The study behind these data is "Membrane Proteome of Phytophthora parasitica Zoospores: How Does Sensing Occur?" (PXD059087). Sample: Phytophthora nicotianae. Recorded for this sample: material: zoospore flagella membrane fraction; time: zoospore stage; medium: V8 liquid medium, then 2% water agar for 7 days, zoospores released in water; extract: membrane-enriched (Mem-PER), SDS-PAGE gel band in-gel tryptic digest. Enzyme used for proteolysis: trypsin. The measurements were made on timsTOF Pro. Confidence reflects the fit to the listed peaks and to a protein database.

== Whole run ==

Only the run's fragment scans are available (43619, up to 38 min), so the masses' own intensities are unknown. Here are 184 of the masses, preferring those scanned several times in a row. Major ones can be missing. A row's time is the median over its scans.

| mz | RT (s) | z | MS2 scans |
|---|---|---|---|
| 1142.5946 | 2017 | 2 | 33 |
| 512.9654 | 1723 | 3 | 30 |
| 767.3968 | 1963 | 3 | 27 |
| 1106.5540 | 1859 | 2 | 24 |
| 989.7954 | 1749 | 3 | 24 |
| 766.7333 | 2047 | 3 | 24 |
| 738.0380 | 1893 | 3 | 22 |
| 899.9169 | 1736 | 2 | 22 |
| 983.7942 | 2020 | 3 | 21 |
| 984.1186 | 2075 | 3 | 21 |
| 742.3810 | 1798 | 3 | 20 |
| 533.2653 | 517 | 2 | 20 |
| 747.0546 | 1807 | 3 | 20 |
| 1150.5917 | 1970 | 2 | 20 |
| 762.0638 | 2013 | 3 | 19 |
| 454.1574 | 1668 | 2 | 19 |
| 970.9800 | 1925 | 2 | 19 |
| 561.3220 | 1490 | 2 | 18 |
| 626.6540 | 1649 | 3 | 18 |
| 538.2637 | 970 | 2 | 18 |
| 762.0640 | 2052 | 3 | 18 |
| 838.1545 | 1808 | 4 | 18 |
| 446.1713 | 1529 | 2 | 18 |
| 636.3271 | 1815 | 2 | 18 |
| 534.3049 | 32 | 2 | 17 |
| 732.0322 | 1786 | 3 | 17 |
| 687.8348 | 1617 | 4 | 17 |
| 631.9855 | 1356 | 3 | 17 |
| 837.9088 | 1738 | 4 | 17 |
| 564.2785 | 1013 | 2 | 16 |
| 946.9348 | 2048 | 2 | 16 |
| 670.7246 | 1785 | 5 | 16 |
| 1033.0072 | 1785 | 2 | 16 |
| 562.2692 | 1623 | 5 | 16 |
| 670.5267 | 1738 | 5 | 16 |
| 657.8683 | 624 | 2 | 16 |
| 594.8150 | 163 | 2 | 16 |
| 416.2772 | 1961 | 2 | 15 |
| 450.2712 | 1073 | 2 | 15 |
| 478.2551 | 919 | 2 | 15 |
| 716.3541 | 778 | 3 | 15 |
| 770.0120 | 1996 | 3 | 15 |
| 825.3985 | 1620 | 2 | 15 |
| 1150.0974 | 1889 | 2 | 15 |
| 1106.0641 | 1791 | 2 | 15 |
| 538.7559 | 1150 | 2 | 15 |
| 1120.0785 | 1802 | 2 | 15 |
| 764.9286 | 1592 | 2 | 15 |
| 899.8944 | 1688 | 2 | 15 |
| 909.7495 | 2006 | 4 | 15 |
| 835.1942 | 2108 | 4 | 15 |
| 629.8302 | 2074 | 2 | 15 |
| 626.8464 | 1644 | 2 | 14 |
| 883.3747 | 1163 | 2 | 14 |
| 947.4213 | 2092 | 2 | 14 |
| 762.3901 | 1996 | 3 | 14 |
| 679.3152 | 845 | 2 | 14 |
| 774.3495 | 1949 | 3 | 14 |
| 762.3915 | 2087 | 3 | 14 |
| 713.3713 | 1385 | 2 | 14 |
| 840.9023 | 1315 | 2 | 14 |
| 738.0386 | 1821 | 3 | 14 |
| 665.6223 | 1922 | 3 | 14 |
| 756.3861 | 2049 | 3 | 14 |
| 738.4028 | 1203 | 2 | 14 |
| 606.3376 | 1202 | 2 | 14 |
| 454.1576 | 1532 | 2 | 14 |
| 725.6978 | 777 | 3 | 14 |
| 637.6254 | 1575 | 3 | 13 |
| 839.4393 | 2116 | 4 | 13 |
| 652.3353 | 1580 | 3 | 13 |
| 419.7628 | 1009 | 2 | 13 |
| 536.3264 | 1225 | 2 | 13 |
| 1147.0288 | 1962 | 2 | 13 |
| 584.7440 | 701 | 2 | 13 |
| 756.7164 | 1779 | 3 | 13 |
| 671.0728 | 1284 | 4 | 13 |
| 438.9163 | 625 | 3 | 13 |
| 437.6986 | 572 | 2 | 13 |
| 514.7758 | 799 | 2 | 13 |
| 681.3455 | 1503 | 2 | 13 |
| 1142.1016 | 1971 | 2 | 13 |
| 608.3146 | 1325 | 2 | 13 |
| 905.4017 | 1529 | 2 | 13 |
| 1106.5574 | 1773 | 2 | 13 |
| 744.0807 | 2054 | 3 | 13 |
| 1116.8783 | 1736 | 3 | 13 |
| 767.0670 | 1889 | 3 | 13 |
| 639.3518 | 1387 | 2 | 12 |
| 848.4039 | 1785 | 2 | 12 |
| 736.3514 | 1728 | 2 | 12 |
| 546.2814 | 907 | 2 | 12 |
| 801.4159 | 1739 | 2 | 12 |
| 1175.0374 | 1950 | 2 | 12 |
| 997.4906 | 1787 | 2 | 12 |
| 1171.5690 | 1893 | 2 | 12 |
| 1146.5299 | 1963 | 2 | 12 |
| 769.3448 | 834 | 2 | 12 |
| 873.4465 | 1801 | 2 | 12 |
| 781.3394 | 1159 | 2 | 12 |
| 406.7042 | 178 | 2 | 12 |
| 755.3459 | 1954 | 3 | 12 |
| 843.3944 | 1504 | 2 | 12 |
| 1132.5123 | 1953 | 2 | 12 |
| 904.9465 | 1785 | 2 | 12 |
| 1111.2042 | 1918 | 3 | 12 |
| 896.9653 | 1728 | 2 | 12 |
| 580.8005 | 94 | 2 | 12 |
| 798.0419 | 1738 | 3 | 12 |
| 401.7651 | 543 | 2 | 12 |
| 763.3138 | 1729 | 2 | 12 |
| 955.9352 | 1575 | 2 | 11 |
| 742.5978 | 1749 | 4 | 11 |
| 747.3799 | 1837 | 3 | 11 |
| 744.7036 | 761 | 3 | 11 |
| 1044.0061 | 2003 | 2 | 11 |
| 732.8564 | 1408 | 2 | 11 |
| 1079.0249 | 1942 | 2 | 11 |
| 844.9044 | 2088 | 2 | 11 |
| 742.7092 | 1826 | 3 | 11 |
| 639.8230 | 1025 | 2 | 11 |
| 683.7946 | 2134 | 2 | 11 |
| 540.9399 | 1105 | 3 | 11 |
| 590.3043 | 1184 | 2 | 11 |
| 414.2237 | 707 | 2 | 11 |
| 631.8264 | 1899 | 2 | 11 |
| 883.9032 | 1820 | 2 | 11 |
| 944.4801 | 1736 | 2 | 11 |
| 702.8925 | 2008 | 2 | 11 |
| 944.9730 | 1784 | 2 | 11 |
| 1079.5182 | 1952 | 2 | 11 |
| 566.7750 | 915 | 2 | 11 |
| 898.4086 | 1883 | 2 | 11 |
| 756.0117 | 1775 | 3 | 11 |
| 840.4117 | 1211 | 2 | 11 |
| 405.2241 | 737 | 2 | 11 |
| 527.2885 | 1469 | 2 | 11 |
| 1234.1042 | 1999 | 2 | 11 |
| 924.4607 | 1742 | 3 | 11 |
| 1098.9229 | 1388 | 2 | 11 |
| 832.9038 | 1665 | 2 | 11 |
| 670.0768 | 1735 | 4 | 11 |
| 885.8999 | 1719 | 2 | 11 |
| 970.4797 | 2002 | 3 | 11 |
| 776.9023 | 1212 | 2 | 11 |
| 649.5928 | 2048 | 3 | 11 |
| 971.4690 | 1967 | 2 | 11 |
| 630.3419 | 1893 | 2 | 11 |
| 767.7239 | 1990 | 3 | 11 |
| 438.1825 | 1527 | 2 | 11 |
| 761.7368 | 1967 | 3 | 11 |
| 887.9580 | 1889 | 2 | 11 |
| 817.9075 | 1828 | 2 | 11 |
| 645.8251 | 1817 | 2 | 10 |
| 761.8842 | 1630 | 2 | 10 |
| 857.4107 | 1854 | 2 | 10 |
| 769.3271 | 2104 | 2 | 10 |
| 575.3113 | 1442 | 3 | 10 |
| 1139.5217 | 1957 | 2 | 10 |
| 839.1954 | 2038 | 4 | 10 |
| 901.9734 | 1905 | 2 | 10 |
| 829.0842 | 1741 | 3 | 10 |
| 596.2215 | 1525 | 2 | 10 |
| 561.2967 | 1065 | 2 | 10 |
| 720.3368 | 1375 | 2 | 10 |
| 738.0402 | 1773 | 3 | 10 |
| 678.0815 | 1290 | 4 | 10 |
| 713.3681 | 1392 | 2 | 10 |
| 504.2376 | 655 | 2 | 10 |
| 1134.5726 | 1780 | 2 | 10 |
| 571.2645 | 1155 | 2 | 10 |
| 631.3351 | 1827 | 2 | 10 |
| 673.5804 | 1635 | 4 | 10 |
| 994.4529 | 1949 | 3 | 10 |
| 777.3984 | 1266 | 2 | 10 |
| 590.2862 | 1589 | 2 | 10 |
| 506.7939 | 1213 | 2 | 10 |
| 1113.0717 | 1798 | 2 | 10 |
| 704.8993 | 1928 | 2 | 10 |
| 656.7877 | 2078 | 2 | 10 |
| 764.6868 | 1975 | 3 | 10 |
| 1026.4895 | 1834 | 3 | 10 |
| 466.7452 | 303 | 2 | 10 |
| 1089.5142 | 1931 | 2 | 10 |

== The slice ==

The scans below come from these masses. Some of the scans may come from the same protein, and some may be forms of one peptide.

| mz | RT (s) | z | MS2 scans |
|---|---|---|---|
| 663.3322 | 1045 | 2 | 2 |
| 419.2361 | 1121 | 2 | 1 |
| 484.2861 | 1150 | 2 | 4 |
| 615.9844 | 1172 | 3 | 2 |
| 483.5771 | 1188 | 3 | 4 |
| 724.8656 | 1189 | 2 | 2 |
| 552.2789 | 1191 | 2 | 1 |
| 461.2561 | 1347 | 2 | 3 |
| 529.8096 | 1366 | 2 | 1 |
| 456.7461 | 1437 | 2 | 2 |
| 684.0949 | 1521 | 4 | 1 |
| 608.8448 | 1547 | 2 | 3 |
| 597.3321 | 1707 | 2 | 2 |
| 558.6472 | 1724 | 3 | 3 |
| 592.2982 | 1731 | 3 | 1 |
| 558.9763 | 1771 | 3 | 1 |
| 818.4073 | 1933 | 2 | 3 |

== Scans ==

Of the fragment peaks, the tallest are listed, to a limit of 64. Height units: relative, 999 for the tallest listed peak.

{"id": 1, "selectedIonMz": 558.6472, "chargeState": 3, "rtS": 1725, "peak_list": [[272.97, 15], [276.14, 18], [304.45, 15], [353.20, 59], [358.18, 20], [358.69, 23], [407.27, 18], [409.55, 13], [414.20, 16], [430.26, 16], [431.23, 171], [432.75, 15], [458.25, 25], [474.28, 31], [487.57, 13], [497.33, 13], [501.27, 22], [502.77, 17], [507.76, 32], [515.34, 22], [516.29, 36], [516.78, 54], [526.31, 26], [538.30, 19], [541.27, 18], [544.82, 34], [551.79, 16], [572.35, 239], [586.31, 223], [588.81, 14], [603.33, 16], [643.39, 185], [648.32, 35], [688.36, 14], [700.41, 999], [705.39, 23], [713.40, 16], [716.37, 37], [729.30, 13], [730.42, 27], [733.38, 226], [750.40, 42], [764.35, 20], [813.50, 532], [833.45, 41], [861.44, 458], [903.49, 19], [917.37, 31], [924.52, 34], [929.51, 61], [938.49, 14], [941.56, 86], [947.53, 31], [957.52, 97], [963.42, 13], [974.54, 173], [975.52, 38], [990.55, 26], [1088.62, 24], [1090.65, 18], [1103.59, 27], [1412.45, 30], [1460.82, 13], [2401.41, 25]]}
Labelled peaks: y5 (572.35), y6 (643.39), y7 (700.41), y8 (813.50), y9 (941.56), y10 (1088.62), y10++ (544.82), b4 (458.25), b5 (586.31), b6 (733.38), b7 (861.44), b7++ (431.23), b10++ (551.79), b9-NH3++ (507.76), a4 (430.26), a6 (705.39), a7 (833.45), internal-FQ (276.14), internal-PFQFQ (648.32)
Best hit: GRPFQFQLGAGQVIR
Confidence in the match: secure
Source protein: peptidylprolyl isomerase (AM587_10003636, W2JKM9)

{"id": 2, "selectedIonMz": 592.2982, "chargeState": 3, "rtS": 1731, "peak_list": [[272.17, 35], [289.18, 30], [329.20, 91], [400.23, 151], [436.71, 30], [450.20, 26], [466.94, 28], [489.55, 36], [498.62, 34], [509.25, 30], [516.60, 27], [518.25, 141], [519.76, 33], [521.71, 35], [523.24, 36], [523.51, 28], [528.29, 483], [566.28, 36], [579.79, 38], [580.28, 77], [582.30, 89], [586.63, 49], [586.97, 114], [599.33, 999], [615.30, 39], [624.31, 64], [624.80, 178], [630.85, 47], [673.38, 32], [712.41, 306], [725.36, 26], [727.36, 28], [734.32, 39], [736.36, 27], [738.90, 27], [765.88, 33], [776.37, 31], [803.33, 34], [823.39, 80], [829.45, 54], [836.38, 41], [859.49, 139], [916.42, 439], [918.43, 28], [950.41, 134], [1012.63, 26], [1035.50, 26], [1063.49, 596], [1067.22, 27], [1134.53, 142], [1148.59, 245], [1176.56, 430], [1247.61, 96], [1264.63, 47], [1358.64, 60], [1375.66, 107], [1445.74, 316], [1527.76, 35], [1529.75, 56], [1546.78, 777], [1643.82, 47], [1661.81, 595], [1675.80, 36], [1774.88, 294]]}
Labelled peaks: y2 (272.17), y4 (400.23), y5 (528.29), y6 (599.33), y7 (712.41), y8 (859.49), y12 (1445.74), y13 (1546.78), y14 (1661.81), b7 (916.42), b8 (1063.49), b9 (1176.56), b10 (1247.61), b10++ (624.31), b11 (1375.66), y6-NH3 (582.30), y13-NH3 (1529.75), y14-H2O (1643.82), b7-NH3++ (450.20), b8-H2O++ (523.24), b9-H2O++ (579.79), b9-NH3++ (580.28), b10-H2O++ (615.30), b11-NH3 (1358.64), a8 (1035.50), prec-NH3+++ (586.63)
Best hit: LDTWRDEFLAQAGPR
Confidence in the match: secure
Source protein: Rab7 family GTPase (L917_13737, W2KPB6)

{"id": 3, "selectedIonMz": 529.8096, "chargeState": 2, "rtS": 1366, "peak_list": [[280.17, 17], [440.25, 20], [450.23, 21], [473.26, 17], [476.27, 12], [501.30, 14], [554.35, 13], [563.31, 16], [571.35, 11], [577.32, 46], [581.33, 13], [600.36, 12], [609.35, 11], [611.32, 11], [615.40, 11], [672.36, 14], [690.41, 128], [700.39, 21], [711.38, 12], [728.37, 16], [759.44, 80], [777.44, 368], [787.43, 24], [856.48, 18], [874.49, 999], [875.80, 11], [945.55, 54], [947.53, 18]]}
Labelled peaks: y4 (476.27), y5 (577.32), y6 (690.41), y7 (777.44), y8 (874.49), y9++ (473.26), y7-H2O (759.44), y8-H2O (856.48)
Best hit: IAPSLTSLEK
Confidence in the match: secure
Source protein: Valine--tRNA ligase, mitochondrial (L914_14613, W2MSA0)

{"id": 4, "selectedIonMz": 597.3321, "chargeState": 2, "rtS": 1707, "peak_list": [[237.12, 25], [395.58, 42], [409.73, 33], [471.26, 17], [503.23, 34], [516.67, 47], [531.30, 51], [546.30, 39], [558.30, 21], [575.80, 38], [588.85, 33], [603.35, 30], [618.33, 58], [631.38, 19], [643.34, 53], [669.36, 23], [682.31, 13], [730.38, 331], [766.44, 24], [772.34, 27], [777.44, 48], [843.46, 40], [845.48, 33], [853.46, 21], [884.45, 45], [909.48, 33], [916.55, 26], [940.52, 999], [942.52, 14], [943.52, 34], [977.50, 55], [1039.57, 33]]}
Labelled peaks: y5 (643.34), y6 (730.38), y7 (843.46), y8 (940.52), y9 (1039.57)
Best hit: GPVPISGYLYK
Confidence in the match: secure
Source protein: GRB2-associated-binding protein 2 (AM587_10002036, W2N0N1)

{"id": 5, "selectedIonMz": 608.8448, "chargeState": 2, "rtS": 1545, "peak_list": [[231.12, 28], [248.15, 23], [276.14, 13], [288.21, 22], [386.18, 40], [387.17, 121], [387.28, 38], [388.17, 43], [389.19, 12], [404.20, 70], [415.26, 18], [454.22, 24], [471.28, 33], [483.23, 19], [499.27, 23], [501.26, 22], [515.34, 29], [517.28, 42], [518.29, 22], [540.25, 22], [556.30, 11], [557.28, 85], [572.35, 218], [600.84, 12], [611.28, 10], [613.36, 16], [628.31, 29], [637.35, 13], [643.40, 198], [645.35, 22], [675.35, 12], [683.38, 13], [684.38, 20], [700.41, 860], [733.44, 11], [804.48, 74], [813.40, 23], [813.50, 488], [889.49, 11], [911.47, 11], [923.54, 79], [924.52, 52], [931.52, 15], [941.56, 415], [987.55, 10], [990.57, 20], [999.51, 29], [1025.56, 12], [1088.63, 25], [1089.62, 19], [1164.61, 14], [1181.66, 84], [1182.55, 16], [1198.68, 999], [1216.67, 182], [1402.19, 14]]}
Compared with scan 1, the neutral mass is about 457.24 Da lighter. Shared peaks include that scan's y5, y6, y7, y8, y9 and y10. Moved by the same mass: scan 1's b6 to 276.14 (b2 here), b7 to 404.20 (b3 here).
Labelled peaks: y2 (288.21), y4 (515.34), y5 (572.35), y6 (643.40), y7 (700.41), y8 (813.50), y9 (941.56), y9++ (471.28), y10 (1088.63), b2 (276.14), b3 (404.20), b4 (517.28), b6 (645.35), y7-NH3 (683.38), y9-NH3 (924.52), b3-H2O (386.18), b3-NH3 (387.17), b4-H2O (499.27), b5-NH3 (557.28), b6-NH3 (628.31), b8-NH3 (813.40), b9-H2O (911.47), b10-NH3 (1025.56)
Best hit: QFQLGAGQVIR
Confidence in the match: secure
Source protein: peptidylprolyl isomerase (AM587_10003636, W2JKM9)

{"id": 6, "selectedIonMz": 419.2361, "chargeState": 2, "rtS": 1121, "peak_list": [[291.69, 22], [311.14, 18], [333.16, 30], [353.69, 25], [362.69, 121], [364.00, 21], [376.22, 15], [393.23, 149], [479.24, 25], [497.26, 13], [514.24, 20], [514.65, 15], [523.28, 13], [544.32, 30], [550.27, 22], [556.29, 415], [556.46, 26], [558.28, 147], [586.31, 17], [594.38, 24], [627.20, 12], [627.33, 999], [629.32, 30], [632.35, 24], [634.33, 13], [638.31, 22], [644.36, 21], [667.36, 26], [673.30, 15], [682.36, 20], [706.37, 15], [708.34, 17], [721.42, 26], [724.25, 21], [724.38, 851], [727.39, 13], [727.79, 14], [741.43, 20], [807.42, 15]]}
Labelled peaks: y3 (393.23), y4 (556.29), y5 (627.33), y6 (724.38), y6++ (362.69), internal-YF (311.14), internal-PAYFA (550.27)
Best hit: IPAYFAR
Confidence in the match: secure
Source protein: Valine--tRNA ligase, mitochondrial (L914_14613, W2MSA0)

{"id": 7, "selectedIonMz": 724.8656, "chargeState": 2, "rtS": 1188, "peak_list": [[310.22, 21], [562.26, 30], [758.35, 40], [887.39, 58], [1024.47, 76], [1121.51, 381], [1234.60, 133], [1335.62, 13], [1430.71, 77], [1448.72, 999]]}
Labelled peaks: y6 (758.35), y7 (887.39), y8 (1024.47), y9 (1121.51), y10 (1234.60), y11 (1335.62), b3-H2O (310.22), prec (1448.72)
Best hit: LTLPHEYAYGER
Confidence in the match: secure
Source protein: peptidylprolyl isomerase (AM587_10003636, W2JKM9)

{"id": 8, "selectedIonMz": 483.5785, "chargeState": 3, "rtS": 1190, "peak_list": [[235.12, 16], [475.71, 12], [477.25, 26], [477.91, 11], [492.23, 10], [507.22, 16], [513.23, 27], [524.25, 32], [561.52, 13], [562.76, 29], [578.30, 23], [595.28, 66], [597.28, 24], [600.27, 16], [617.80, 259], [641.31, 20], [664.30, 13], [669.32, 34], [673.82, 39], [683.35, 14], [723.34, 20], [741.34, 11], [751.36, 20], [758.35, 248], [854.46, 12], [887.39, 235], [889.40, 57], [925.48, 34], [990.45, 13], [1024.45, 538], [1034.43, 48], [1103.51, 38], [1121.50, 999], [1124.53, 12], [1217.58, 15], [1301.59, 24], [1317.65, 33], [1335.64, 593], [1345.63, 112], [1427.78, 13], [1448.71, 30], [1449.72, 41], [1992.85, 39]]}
Same neutral mass as scan 7, at another charge and at about the same time. Recurring here: scan 7's y6, y7, y8, y9 and y11.
Labelled peaks: y4 (524.25), y5 (595.28), y6 (758.35), y7 (887.39), y8 (1024.45), y9 (1121.50), y10++ (617.80), y11 (1335.64), b8 (925.48), y4-NH3 (507.22), prec-NH3+++ (477.91), prec (1448.71), prec M+1 (1449.72)
Best hit: LTLPHEYAYGER
Confidence in the match: secure
Source protein: peptidylprolyl isomerase (AM587_10003636, W2JKM9)

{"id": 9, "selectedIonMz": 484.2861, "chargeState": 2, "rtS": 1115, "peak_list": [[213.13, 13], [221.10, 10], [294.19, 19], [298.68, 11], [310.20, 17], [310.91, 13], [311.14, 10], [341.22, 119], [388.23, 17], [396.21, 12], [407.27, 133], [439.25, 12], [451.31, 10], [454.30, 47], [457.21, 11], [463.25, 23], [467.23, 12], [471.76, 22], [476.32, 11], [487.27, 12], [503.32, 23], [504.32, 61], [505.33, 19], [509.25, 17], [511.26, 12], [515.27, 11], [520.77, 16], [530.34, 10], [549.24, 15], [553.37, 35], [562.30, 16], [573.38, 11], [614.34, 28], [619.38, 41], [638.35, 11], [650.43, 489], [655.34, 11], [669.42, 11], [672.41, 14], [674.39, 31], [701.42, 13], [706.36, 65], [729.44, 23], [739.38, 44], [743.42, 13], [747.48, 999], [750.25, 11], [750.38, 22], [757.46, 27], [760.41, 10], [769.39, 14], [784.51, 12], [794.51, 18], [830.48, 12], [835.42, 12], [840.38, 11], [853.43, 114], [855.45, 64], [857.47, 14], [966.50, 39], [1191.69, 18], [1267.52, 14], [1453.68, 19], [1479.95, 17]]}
Labelled peaks: y3 (341.22), y4 (454.30), y5 (553.37), y6 (650.43), y7 (747.48), b2 (221.10), internal-PPVIP (504.32)
Best hit: GYPPVIPPK
Confidence in the match: secure
Source protein: peptidylprolyl isomerase (AM587_10003636, W2JKM9)

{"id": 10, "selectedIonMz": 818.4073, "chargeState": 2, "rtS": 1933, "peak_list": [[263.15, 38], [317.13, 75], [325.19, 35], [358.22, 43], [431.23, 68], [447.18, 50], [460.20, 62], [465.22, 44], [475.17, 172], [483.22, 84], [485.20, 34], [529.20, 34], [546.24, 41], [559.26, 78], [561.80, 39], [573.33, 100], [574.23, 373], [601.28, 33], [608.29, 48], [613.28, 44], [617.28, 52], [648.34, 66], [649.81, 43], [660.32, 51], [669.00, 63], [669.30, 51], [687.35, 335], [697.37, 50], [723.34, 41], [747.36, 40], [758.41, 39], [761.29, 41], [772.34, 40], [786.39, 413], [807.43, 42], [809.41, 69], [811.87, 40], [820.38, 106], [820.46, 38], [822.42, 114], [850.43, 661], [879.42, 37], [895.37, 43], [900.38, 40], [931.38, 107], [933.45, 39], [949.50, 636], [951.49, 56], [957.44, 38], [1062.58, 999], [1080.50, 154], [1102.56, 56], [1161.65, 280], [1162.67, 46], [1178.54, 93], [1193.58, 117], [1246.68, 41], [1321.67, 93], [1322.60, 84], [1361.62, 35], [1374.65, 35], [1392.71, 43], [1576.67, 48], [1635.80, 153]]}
Labelled peaks: y6 (687.35), y7 (850.43), y8 (949.50), y9 (1062.58), y10 (1161.65), y11 (1321.67), y12 (1392.71), b5 (475.17), b6 (574.23), b8 (786.39), b7-H2O (669.30), b13-H2O (1374.65), prec-H2O++ (809.41), prec (1635.80)
Best hit: GADAC[+57.0215]VLVYDITNPK
Confidence in the match: secure
Source protein: Rab7 family GTPase (L917_13737, W2KPB6)

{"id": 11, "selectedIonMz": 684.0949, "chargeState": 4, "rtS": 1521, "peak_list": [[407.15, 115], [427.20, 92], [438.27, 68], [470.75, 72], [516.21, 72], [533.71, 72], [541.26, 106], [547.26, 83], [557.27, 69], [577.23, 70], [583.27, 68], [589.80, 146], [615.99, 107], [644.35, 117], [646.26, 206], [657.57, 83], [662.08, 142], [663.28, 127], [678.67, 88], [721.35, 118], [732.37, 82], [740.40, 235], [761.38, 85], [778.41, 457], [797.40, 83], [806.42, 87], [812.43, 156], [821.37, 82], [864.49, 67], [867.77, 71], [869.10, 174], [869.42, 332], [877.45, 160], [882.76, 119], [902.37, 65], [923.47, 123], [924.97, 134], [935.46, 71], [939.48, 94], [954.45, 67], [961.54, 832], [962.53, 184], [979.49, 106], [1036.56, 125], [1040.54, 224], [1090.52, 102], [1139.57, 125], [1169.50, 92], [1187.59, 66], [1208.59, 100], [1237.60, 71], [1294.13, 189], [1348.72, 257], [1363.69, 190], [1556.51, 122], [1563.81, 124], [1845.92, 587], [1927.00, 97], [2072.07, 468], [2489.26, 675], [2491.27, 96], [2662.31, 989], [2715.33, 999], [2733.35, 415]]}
Labelled peaks: y8 (778.41), y9 (877.45), y10 (1040.54), y13 (1363.69), y15 (1563.81), y18 (1845.92), y18++ (923.47), y18+++ (615.99), y25+++ (869.10), y26 (2662.31), b6 (516.21), b7 (663.28), b26++ (1294.13), y8-NH3 (761.38), y23-NH3++ (1208.59), b7-NH3 (646.26), prec (2733.35)
Best hit: AGDGTNFPKPGQTVSVHYVGTLTDGSK
Confidence in the match: probable
Source protein: peptidylprolyl isomerase (AM587_10003636, W2JKM9)

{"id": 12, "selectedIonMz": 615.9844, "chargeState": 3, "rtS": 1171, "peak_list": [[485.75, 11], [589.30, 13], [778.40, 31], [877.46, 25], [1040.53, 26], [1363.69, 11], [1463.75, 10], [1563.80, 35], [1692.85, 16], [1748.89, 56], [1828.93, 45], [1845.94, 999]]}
Against scan 11, the neutral mass is about 887.42 Da lighter. The peaks in common include scan 11's y8, y9, y10, y13 and y15.
Labelled peaks: y8 (778.40), y9 (877.46), y10 (1040.53), y11++ (589.30), y13 (1363.69), y15 (1563.80), y17 (1748.89), prec (1845.94)
Best hit: PGQTVSVHYVGTLTDGSK
Confidence in the match: probable
Source protein: peptidylprolyl isomerase (AM587_10003636, W2JKM9)

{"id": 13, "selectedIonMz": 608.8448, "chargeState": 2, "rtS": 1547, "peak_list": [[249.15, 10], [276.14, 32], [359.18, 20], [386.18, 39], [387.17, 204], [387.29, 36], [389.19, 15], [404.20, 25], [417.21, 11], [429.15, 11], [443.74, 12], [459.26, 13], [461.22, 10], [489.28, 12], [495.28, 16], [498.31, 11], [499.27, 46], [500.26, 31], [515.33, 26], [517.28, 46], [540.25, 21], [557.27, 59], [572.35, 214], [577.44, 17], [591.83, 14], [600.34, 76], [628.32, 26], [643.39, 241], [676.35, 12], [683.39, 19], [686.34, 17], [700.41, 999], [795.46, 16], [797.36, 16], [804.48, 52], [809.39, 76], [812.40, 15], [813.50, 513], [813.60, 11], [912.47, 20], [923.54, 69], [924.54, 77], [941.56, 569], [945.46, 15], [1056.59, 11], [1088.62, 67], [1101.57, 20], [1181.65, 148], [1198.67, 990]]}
The same precursor as scan 5 and at about the same time. Shared peaks include scan 5's b4, y4, y5, y6, y7, y8, y9 and y10.
Labelled peaks: y4 (515.33), y5 (572.35), y6 (643.39), y7 (700.41), y8 (813.50), y9 (941.56), y10 (1088.62), b2 (276.14), b3 (404.20), b4 (517.28), y4-NH3 (498.31), y7-NH3 (683.39), y9-NH3 (924.54), b3-H2O (386.18), b3-NH3 (387.17), b4-H2O (499.27), b5-NH3 (557.27), b6-NH3 (628.32), b9-NH3 (912.47)
Best hit: QFQLGAGQVIR
Confidence in the match: secure
Source protein: peptidylprolyl isomerase (AM587_10003636, W2JKM9)

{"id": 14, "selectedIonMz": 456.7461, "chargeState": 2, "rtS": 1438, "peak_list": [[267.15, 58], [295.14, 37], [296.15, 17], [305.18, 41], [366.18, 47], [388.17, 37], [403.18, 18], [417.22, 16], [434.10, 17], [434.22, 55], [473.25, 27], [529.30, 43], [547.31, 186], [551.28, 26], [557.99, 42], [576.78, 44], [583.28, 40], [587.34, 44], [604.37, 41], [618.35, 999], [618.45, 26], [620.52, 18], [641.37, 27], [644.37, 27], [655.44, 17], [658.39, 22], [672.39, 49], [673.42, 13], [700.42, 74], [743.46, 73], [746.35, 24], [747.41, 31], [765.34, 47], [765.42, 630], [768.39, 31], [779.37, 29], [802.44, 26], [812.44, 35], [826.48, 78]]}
Labelled peaks: y3 (305.18), y4 (434.22), y5 (547.31), y6 (618.35), y7 (765.42), b2 (295.14), b3 (366.18), y5-H2O (529.30), y7-H2O (747.41), a2 (267.15)
Best hit: FFALEGTK
Confidence in the match: secure
Source protein: GRB2-associated-binding protein 2 (AM587_10002036, W2N0N1)

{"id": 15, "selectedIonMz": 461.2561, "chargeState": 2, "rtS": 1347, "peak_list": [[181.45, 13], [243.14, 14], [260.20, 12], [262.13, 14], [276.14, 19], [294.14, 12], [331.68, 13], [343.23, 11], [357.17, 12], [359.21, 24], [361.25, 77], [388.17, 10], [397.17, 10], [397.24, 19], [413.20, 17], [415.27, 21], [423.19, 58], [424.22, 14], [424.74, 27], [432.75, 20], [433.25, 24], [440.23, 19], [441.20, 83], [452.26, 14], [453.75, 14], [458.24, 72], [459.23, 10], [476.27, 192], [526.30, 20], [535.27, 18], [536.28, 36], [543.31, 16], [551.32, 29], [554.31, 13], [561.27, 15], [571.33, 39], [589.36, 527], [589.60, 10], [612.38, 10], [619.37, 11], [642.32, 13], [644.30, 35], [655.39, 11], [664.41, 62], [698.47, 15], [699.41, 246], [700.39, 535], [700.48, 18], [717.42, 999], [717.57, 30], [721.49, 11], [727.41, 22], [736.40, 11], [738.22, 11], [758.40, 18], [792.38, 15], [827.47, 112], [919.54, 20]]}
Labelled peaks: y2 (260.20), y3 (361.25), y4 (476.27), y5 (589.36), y6 (717.42), y6++ (359.21), b5 (561.27), y3-H2O (343.23), y6-H2O (699.41), y6-NH3 (700.39), b6-H2O (644.30), internal-FQ (276.14)
Best hit: GFQIDTIK
Confidence in the match: secure
Source protein: peptidylprolyl isomerase (AM587_10003636, W2JKM9)

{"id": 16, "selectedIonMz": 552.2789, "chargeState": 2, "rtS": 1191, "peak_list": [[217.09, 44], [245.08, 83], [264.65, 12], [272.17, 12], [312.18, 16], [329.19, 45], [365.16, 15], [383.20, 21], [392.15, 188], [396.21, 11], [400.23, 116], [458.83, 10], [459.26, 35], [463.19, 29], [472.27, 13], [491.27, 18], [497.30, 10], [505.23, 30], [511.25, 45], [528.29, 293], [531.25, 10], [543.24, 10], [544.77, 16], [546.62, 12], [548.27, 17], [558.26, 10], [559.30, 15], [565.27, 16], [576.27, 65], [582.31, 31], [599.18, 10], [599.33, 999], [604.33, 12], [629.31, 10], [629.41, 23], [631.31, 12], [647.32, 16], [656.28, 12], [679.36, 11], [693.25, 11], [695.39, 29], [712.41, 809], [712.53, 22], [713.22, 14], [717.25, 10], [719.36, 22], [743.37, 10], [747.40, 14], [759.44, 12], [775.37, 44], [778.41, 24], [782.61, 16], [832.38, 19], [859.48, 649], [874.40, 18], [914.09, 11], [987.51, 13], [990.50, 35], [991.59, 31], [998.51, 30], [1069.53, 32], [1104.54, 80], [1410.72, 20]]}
Compared with scan 2, the neutral mass is about 671.33 Da lighter. Shared peaks include that scan's y2, y4, y5, y6, y7 and y8. Moved by the same mass: scan 2's b8 to 392.15 (b3 here), b9 to 505.23 (b4 here).
Labelled peaks: y2 (272.17), y3 (329.19), y4 (400.23), y5 (528.29), y5++ (264.65), y6 (599.33), y7 (712.41), y8 (859.48), b2 (245.08), b3 (392.15), b4 (505.23), b5 (576.27), b7 (775.37), b8 (832.38), y4-NH3 (383.20), y6-NH3 (582.31), y7-NH3 (695.39), b5-H2O (558.26), a2 (217.09)
Best hit: DEFLAQAGPR
Confidence in the match: secure
Source protein: Rab7 family GTPase (L917_13737, W2KPB6)

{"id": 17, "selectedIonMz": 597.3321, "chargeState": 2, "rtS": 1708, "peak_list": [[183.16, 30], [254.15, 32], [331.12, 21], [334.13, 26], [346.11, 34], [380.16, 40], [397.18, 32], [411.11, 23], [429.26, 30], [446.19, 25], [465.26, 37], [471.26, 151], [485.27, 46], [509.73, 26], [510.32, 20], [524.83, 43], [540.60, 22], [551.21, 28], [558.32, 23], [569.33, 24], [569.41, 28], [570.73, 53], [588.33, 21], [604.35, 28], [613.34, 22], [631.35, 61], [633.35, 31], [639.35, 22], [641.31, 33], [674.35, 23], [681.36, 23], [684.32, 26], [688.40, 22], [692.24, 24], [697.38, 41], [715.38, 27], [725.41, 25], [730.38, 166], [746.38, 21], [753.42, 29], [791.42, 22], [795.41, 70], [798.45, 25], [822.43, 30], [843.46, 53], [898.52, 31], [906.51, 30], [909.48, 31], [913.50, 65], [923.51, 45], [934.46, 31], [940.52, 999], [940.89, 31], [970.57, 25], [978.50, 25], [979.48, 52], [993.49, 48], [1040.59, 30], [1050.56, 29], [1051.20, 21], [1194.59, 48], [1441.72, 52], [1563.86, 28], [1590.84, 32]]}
Same precursor as scan 4 and at about the same time. The peaks in common include that scan's y6, y7 and y8.
Labelled peaks: y6 (730.38), y7 (843.46), y8 (940.52), b3 (254.15), prec-H2O++ (588.33), internal-PISGYL (631.35)
Best hit: GPVPISGYLYK
Confidence in the match: favoured
Source protein: GRB2-associated-binding protein 2 (AM587_10002036, W2N0N1), if the peptide is right

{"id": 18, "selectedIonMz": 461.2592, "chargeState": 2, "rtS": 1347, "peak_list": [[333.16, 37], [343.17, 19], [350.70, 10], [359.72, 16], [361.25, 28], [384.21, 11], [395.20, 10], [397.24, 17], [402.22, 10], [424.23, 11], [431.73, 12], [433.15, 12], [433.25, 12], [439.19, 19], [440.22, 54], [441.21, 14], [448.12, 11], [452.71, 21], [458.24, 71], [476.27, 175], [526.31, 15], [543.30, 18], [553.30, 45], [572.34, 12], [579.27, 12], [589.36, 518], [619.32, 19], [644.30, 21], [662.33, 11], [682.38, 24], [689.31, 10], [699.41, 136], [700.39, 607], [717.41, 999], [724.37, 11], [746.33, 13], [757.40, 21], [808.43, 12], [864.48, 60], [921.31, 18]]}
Same precursor as scan 15 and at about the same time. The peaks in common include that scan's y3, y4, y5 and y6.
Labelled peaks: y3 (361.25), y4 (476.27), y5 (589.36), y6 (717.41), y7 (864.48), b3 (333.16), b6 (662.33), y5-NH3 (572.34), y6-H2O (699.41), y6-NH3 (700.39), y6-NH3++ (350.70), y7-NH3++ (424.23), b6-H2O (644.30), b7-H2O (757.40)
Best hit: GFQIDTIK
Confidence in the match: secure
Source protein: peptidylprolyl isomerase (AM587_10003636, W2JKM9)

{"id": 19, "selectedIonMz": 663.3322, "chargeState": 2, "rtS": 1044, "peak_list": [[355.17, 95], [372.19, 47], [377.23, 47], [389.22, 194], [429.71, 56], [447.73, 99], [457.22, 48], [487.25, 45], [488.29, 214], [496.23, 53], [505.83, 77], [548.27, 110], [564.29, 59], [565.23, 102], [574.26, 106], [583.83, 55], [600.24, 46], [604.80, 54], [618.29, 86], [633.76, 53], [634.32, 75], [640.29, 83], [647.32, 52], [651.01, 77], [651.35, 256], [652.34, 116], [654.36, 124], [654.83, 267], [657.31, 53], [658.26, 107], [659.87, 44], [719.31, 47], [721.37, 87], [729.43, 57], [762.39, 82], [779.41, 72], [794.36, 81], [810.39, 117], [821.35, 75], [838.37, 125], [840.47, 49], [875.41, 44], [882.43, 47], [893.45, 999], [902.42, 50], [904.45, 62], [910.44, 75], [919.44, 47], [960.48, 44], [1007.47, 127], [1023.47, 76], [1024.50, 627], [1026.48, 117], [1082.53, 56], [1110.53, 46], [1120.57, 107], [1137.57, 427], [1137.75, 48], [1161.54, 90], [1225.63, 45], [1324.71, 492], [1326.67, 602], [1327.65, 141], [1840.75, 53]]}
Labelled peaks: y3 (389.22), y4 (488.29), y5 (651.35), y6 (779.41), y7 (893.45), y8 (1024.50), y9 (1137.57), b7 (838.37), y3-NH3 (372.19), y5-NH3 (634.32), y6-NH3 (762.39), y8-NH3 (1007.47), y9-NH3 (1120.57), b6-H2O (657.31), b7-NH3 (821.35), b8-H2O (919.44), b10-H2O (1161.54), a7 (810.39), prec-NH3++ (654.83)
Best hit: TSLMNQYVNQK
Confidence in the match: secure
Source protein: Rab7 family GTPase (L917_13737, W2KPB6)

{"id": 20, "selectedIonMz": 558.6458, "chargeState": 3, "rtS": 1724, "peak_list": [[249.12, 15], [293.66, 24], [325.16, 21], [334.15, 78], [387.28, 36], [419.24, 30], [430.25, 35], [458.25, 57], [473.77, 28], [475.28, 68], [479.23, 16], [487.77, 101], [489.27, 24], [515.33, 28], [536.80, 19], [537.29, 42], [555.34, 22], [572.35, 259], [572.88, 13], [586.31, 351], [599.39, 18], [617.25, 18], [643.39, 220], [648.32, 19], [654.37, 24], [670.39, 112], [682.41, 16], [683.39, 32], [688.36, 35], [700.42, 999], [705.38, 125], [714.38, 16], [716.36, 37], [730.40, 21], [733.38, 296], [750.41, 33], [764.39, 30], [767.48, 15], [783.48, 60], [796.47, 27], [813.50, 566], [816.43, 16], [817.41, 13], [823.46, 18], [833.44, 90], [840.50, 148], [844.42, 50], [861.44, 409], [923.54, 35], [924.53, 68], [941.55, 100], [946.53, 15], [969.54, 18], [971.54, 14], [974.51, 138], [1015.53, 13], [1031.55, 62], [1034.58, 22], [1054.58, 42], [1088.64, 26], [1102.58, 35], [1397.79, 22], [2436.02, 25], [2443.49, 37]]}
The same precursor as scan 1 and at about the same time. Shared peaks include that scan's b6, b7, y5, y6, y7, y8, y9 and y10.
Labelled peaks: y3 (387.28), y4 (515.33), y5 (572.35), y6 (643.39), y7 (700.42), y8 (813.50), y9 (941.55), y10 (1088.64), b4 (458.25), b5 (586.31), b5++ (293.66), b6 (733.38), b7 (861.44), b8++ (487.77), b9 (1031.55), b10 (1102.58), b14++ (750.41), y7-NH3 (683.39), y8-NH3 (796.47), y9-NH3 (924.53), b6-NH3 (716.36), b7-NH3 (844.42), a6 (705.38), internal-PFQFQ (648.32)
Best hit: GRPFQFQLGAGQVIR
Confidence in the match: secure
Source protein: peptidylprolyl isomerase (AM587_10003636, W2JKM9)

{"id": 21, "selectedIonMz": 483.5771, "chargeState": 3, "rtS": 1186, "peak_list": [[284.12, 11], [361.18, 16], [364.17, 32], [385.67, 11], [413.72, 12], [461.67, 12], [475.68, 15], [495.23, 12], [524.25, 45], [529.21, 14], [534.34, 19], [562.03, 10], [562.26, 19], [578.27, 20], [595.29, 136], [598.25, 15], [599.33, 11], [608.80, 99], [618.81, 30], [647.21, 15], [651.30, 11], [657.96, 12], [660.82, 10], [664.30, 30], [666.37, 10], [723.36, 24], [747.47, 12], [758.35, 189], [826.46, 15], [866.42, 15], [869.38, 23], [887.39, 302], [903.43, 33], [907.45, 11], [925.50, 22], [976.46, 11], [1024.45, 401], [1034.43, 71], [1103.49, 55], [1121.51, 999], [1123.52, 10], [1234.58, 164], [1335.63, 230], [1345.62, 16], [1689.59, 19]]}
The same precursor as scan 8 and at about the same time. The peaks in common include that scan's y4, y5, y6, y7, y8, y9 and y11.
Labelled peaks: y3 (361.18), y4 (524.25), y5 (595.29), y6 (758.35), y7 (887.39), y8 (1024.45), y9 (1121.51), y10 (1234.58), y11 (1335.63), y7-H2O (869.38), y9-H2O (1103.49)
Best hit: LTLPHEYAYGER
Confidence in the match: secure
Source protein: peptidylprolyl isomerase (AM587_10003636, W2JKM9)

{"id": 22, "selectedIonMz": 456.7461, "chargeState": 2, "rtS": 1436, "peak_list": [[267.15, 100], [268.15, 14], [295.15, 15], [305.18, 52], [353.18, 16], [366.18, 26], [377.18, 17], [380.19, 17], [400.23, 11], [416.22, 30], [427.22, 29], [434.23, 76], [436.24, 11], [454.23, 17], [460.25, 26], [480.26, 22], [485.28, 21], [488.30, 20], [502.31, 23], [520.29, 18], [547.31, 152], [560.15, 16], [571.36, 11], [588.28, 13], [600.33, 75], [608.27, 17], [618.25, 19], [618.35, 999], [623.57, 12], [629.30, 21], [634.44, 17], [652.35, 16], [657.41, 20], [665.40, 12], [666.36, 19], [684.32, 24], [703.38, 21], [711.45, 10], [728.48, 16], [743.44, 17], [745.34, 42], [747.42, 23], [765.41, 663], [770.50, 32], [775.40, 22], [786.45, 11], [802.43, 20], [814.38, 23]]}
Same precursor as scan 14 and at about the same time. Recurring here: scan 14's b3, y3, y4, y5, y6 and y7.
Labelled peaks: y3 (305.18), y4 (434.23), y5 (547.31), y6 (618.35), y7 (765.41), b3 (366.18), y6-H2O (600.33), a2 (267.15)
Best hit: FFALEGTK
Confidence in the match: secure
Source protein: GRB2-associated-binding protein 2 (AM587_10002036, W2N0N1)

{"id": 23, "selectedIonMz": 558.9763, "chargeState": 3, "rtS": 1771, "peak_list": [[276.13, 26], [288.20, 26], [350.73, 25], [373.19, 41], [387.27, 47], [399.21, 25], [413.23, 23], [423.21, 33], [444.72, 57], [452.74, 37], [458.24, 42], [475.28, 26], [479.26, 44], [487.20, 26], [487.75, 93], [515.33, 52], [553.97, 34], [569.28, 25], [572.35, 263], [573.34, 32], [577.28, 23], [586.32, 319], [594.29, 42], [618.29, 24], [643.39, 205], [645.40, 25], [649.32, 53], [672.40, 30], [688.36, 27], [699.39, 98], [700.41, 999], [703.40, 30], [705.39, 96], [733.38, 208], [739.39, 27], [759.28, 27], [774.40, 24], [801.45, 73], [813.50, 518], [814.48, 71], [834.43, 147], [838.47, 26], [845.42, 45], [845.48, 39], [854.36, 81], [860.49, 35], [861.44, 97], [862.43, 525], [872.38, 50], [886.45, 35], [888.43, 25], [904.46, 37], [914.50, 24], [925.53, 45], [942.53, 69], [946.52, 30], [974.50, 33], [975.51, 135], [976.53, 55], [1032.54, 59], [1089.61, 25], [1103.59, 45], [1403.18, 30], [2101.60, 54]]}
Relative to scan 1, the neutral mass is about 0.99 Da heavier. Recurring here: that scan's b5, b6, y5, y6, y7 and y8. Moved by the same mass: scan 1's b7 to 862.43, y9 to 942.53, y10 to 1089.61.
Labelled peaks: y2 (288.20), y3 (387.27), y4 (515.33), y5 (572.35), y6 (643.39), y7 (700.41), y8 (813.50), y9 (942.53), y10 (1089.61), b5 (586.32), b6 (733.38), b7 (862.43), b8 (975.51), b9 (1032.54), b7-NH3++ (423.21), b8-H2O++ (479.26), a6 (705.39), a7 (834.43), internal-FQ (276.13), internal-PFQ (373.19)
Best hit: GRPFQFQ[+0.9840]LGAGQVIR
Confidence in the match: secure
Source protein: peptidylprolyl isomerase (AM587_10003636, W2JKM9)

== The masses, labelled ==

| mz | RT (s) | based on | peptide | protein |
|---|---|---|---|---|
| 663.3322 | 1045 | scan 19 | TSLMNQYVNQK | Rab7 family GTPase (W2KPB6) |
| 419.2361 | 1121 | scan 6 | IPAYFAR | Valine--tRNA ligase, mitochondrial (W2MSA0) |
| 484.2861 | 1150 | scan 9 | GYPPVIPPK | peptidylprolyl isomerase (W2JKM9) |
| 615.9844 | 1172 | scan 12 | PGQTVSVHYVGTLTDGSK | peptidylprolyl isomerase (W2JKM9) |
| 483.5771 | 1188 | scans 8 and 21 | LTLPHEYAYGER | peptidylprolyl isomerase (W2JKM9) |
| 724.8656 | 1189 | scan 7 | LTLPHEYAYGER | peptidylprolyl isomerase (W2JKM9) |
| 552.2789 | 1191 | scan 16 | DEFLAQAGPR | Rab7 family GTPase (W2KPB6) |
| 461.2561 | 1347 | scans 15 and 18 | GFQIDTIK | peptidylprolyl isomerase (W2JKM9) |
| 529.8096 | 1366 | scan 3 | IAPSLTSLEK | Valine--tRNA ligase, mitochondrial (W2MSA0) |
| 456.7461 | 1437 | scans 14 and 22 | FFALEGTK | GRB2-associated-binding protein 2 (W2N0N1) |
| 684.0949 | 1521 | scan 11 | AGDGTNFPKPGQTVSVHYVGTLTDGSK | peptidylprolyl isomerase (W2JKM9) |
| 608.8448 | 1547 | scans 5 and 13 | QFQLGAGQVIR | peptidylprolyl isomerase (W2JKM9) |
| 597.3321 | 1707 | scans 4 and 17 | GPVPISGYLYK | GRB2-associated-binding protein 2 (W2N0N1) |
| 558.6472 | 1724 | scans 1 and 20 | GRPFQFQLGAGQVIR | peptidylprolyl isomerase (W2JKM9) |
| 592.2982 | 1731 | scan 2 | LDTWRDEFLAQAGPR | Rab7 family GTPase (W2KPB6) |
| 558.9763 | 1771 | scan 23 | GRPFQFQ[+0.9840]LGAGQVIR | peptidylprolyl isomerase (W2JKM9) |
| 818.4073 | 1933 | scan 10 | GADAC[+57.0215]VLVYDITNPK | Rab7 family GTPase (W2KPB6) |

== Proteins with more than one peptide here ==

- Scans 1, 5, 7, 8, 9, 11, 12, 13, 15, 18, 20, 21 and 23: 7 peptides of peptidylprolyl isomerase (AM587_10003636, W2JKM9). These scans cover residues 2-36, 44-58 and 75-95 of its 108 residues.
- Scans 2, 10, 16 and 19: 4 peptides of Rab7 family GTPase (L917_13737, W2KPB6). These scans cover residues 22-32, 80-94 and 99-113 of its 207 residues.
- Scans 3 and 6: 2 peptides of Valine--tRNA ligase, mitochondrial (L914_14613, W2MSA0). These scans cover residues 539-545 and 1021-1030 of its 1074 residues.
- Scans 4, 14 and 22: 2 peptides of GRB2-associated-binding protein 2 (AM587_10002036, W2N0N1). These scans cover residues 38-48 and 64-71 of its 178 residues. Scan 17 may belong here too.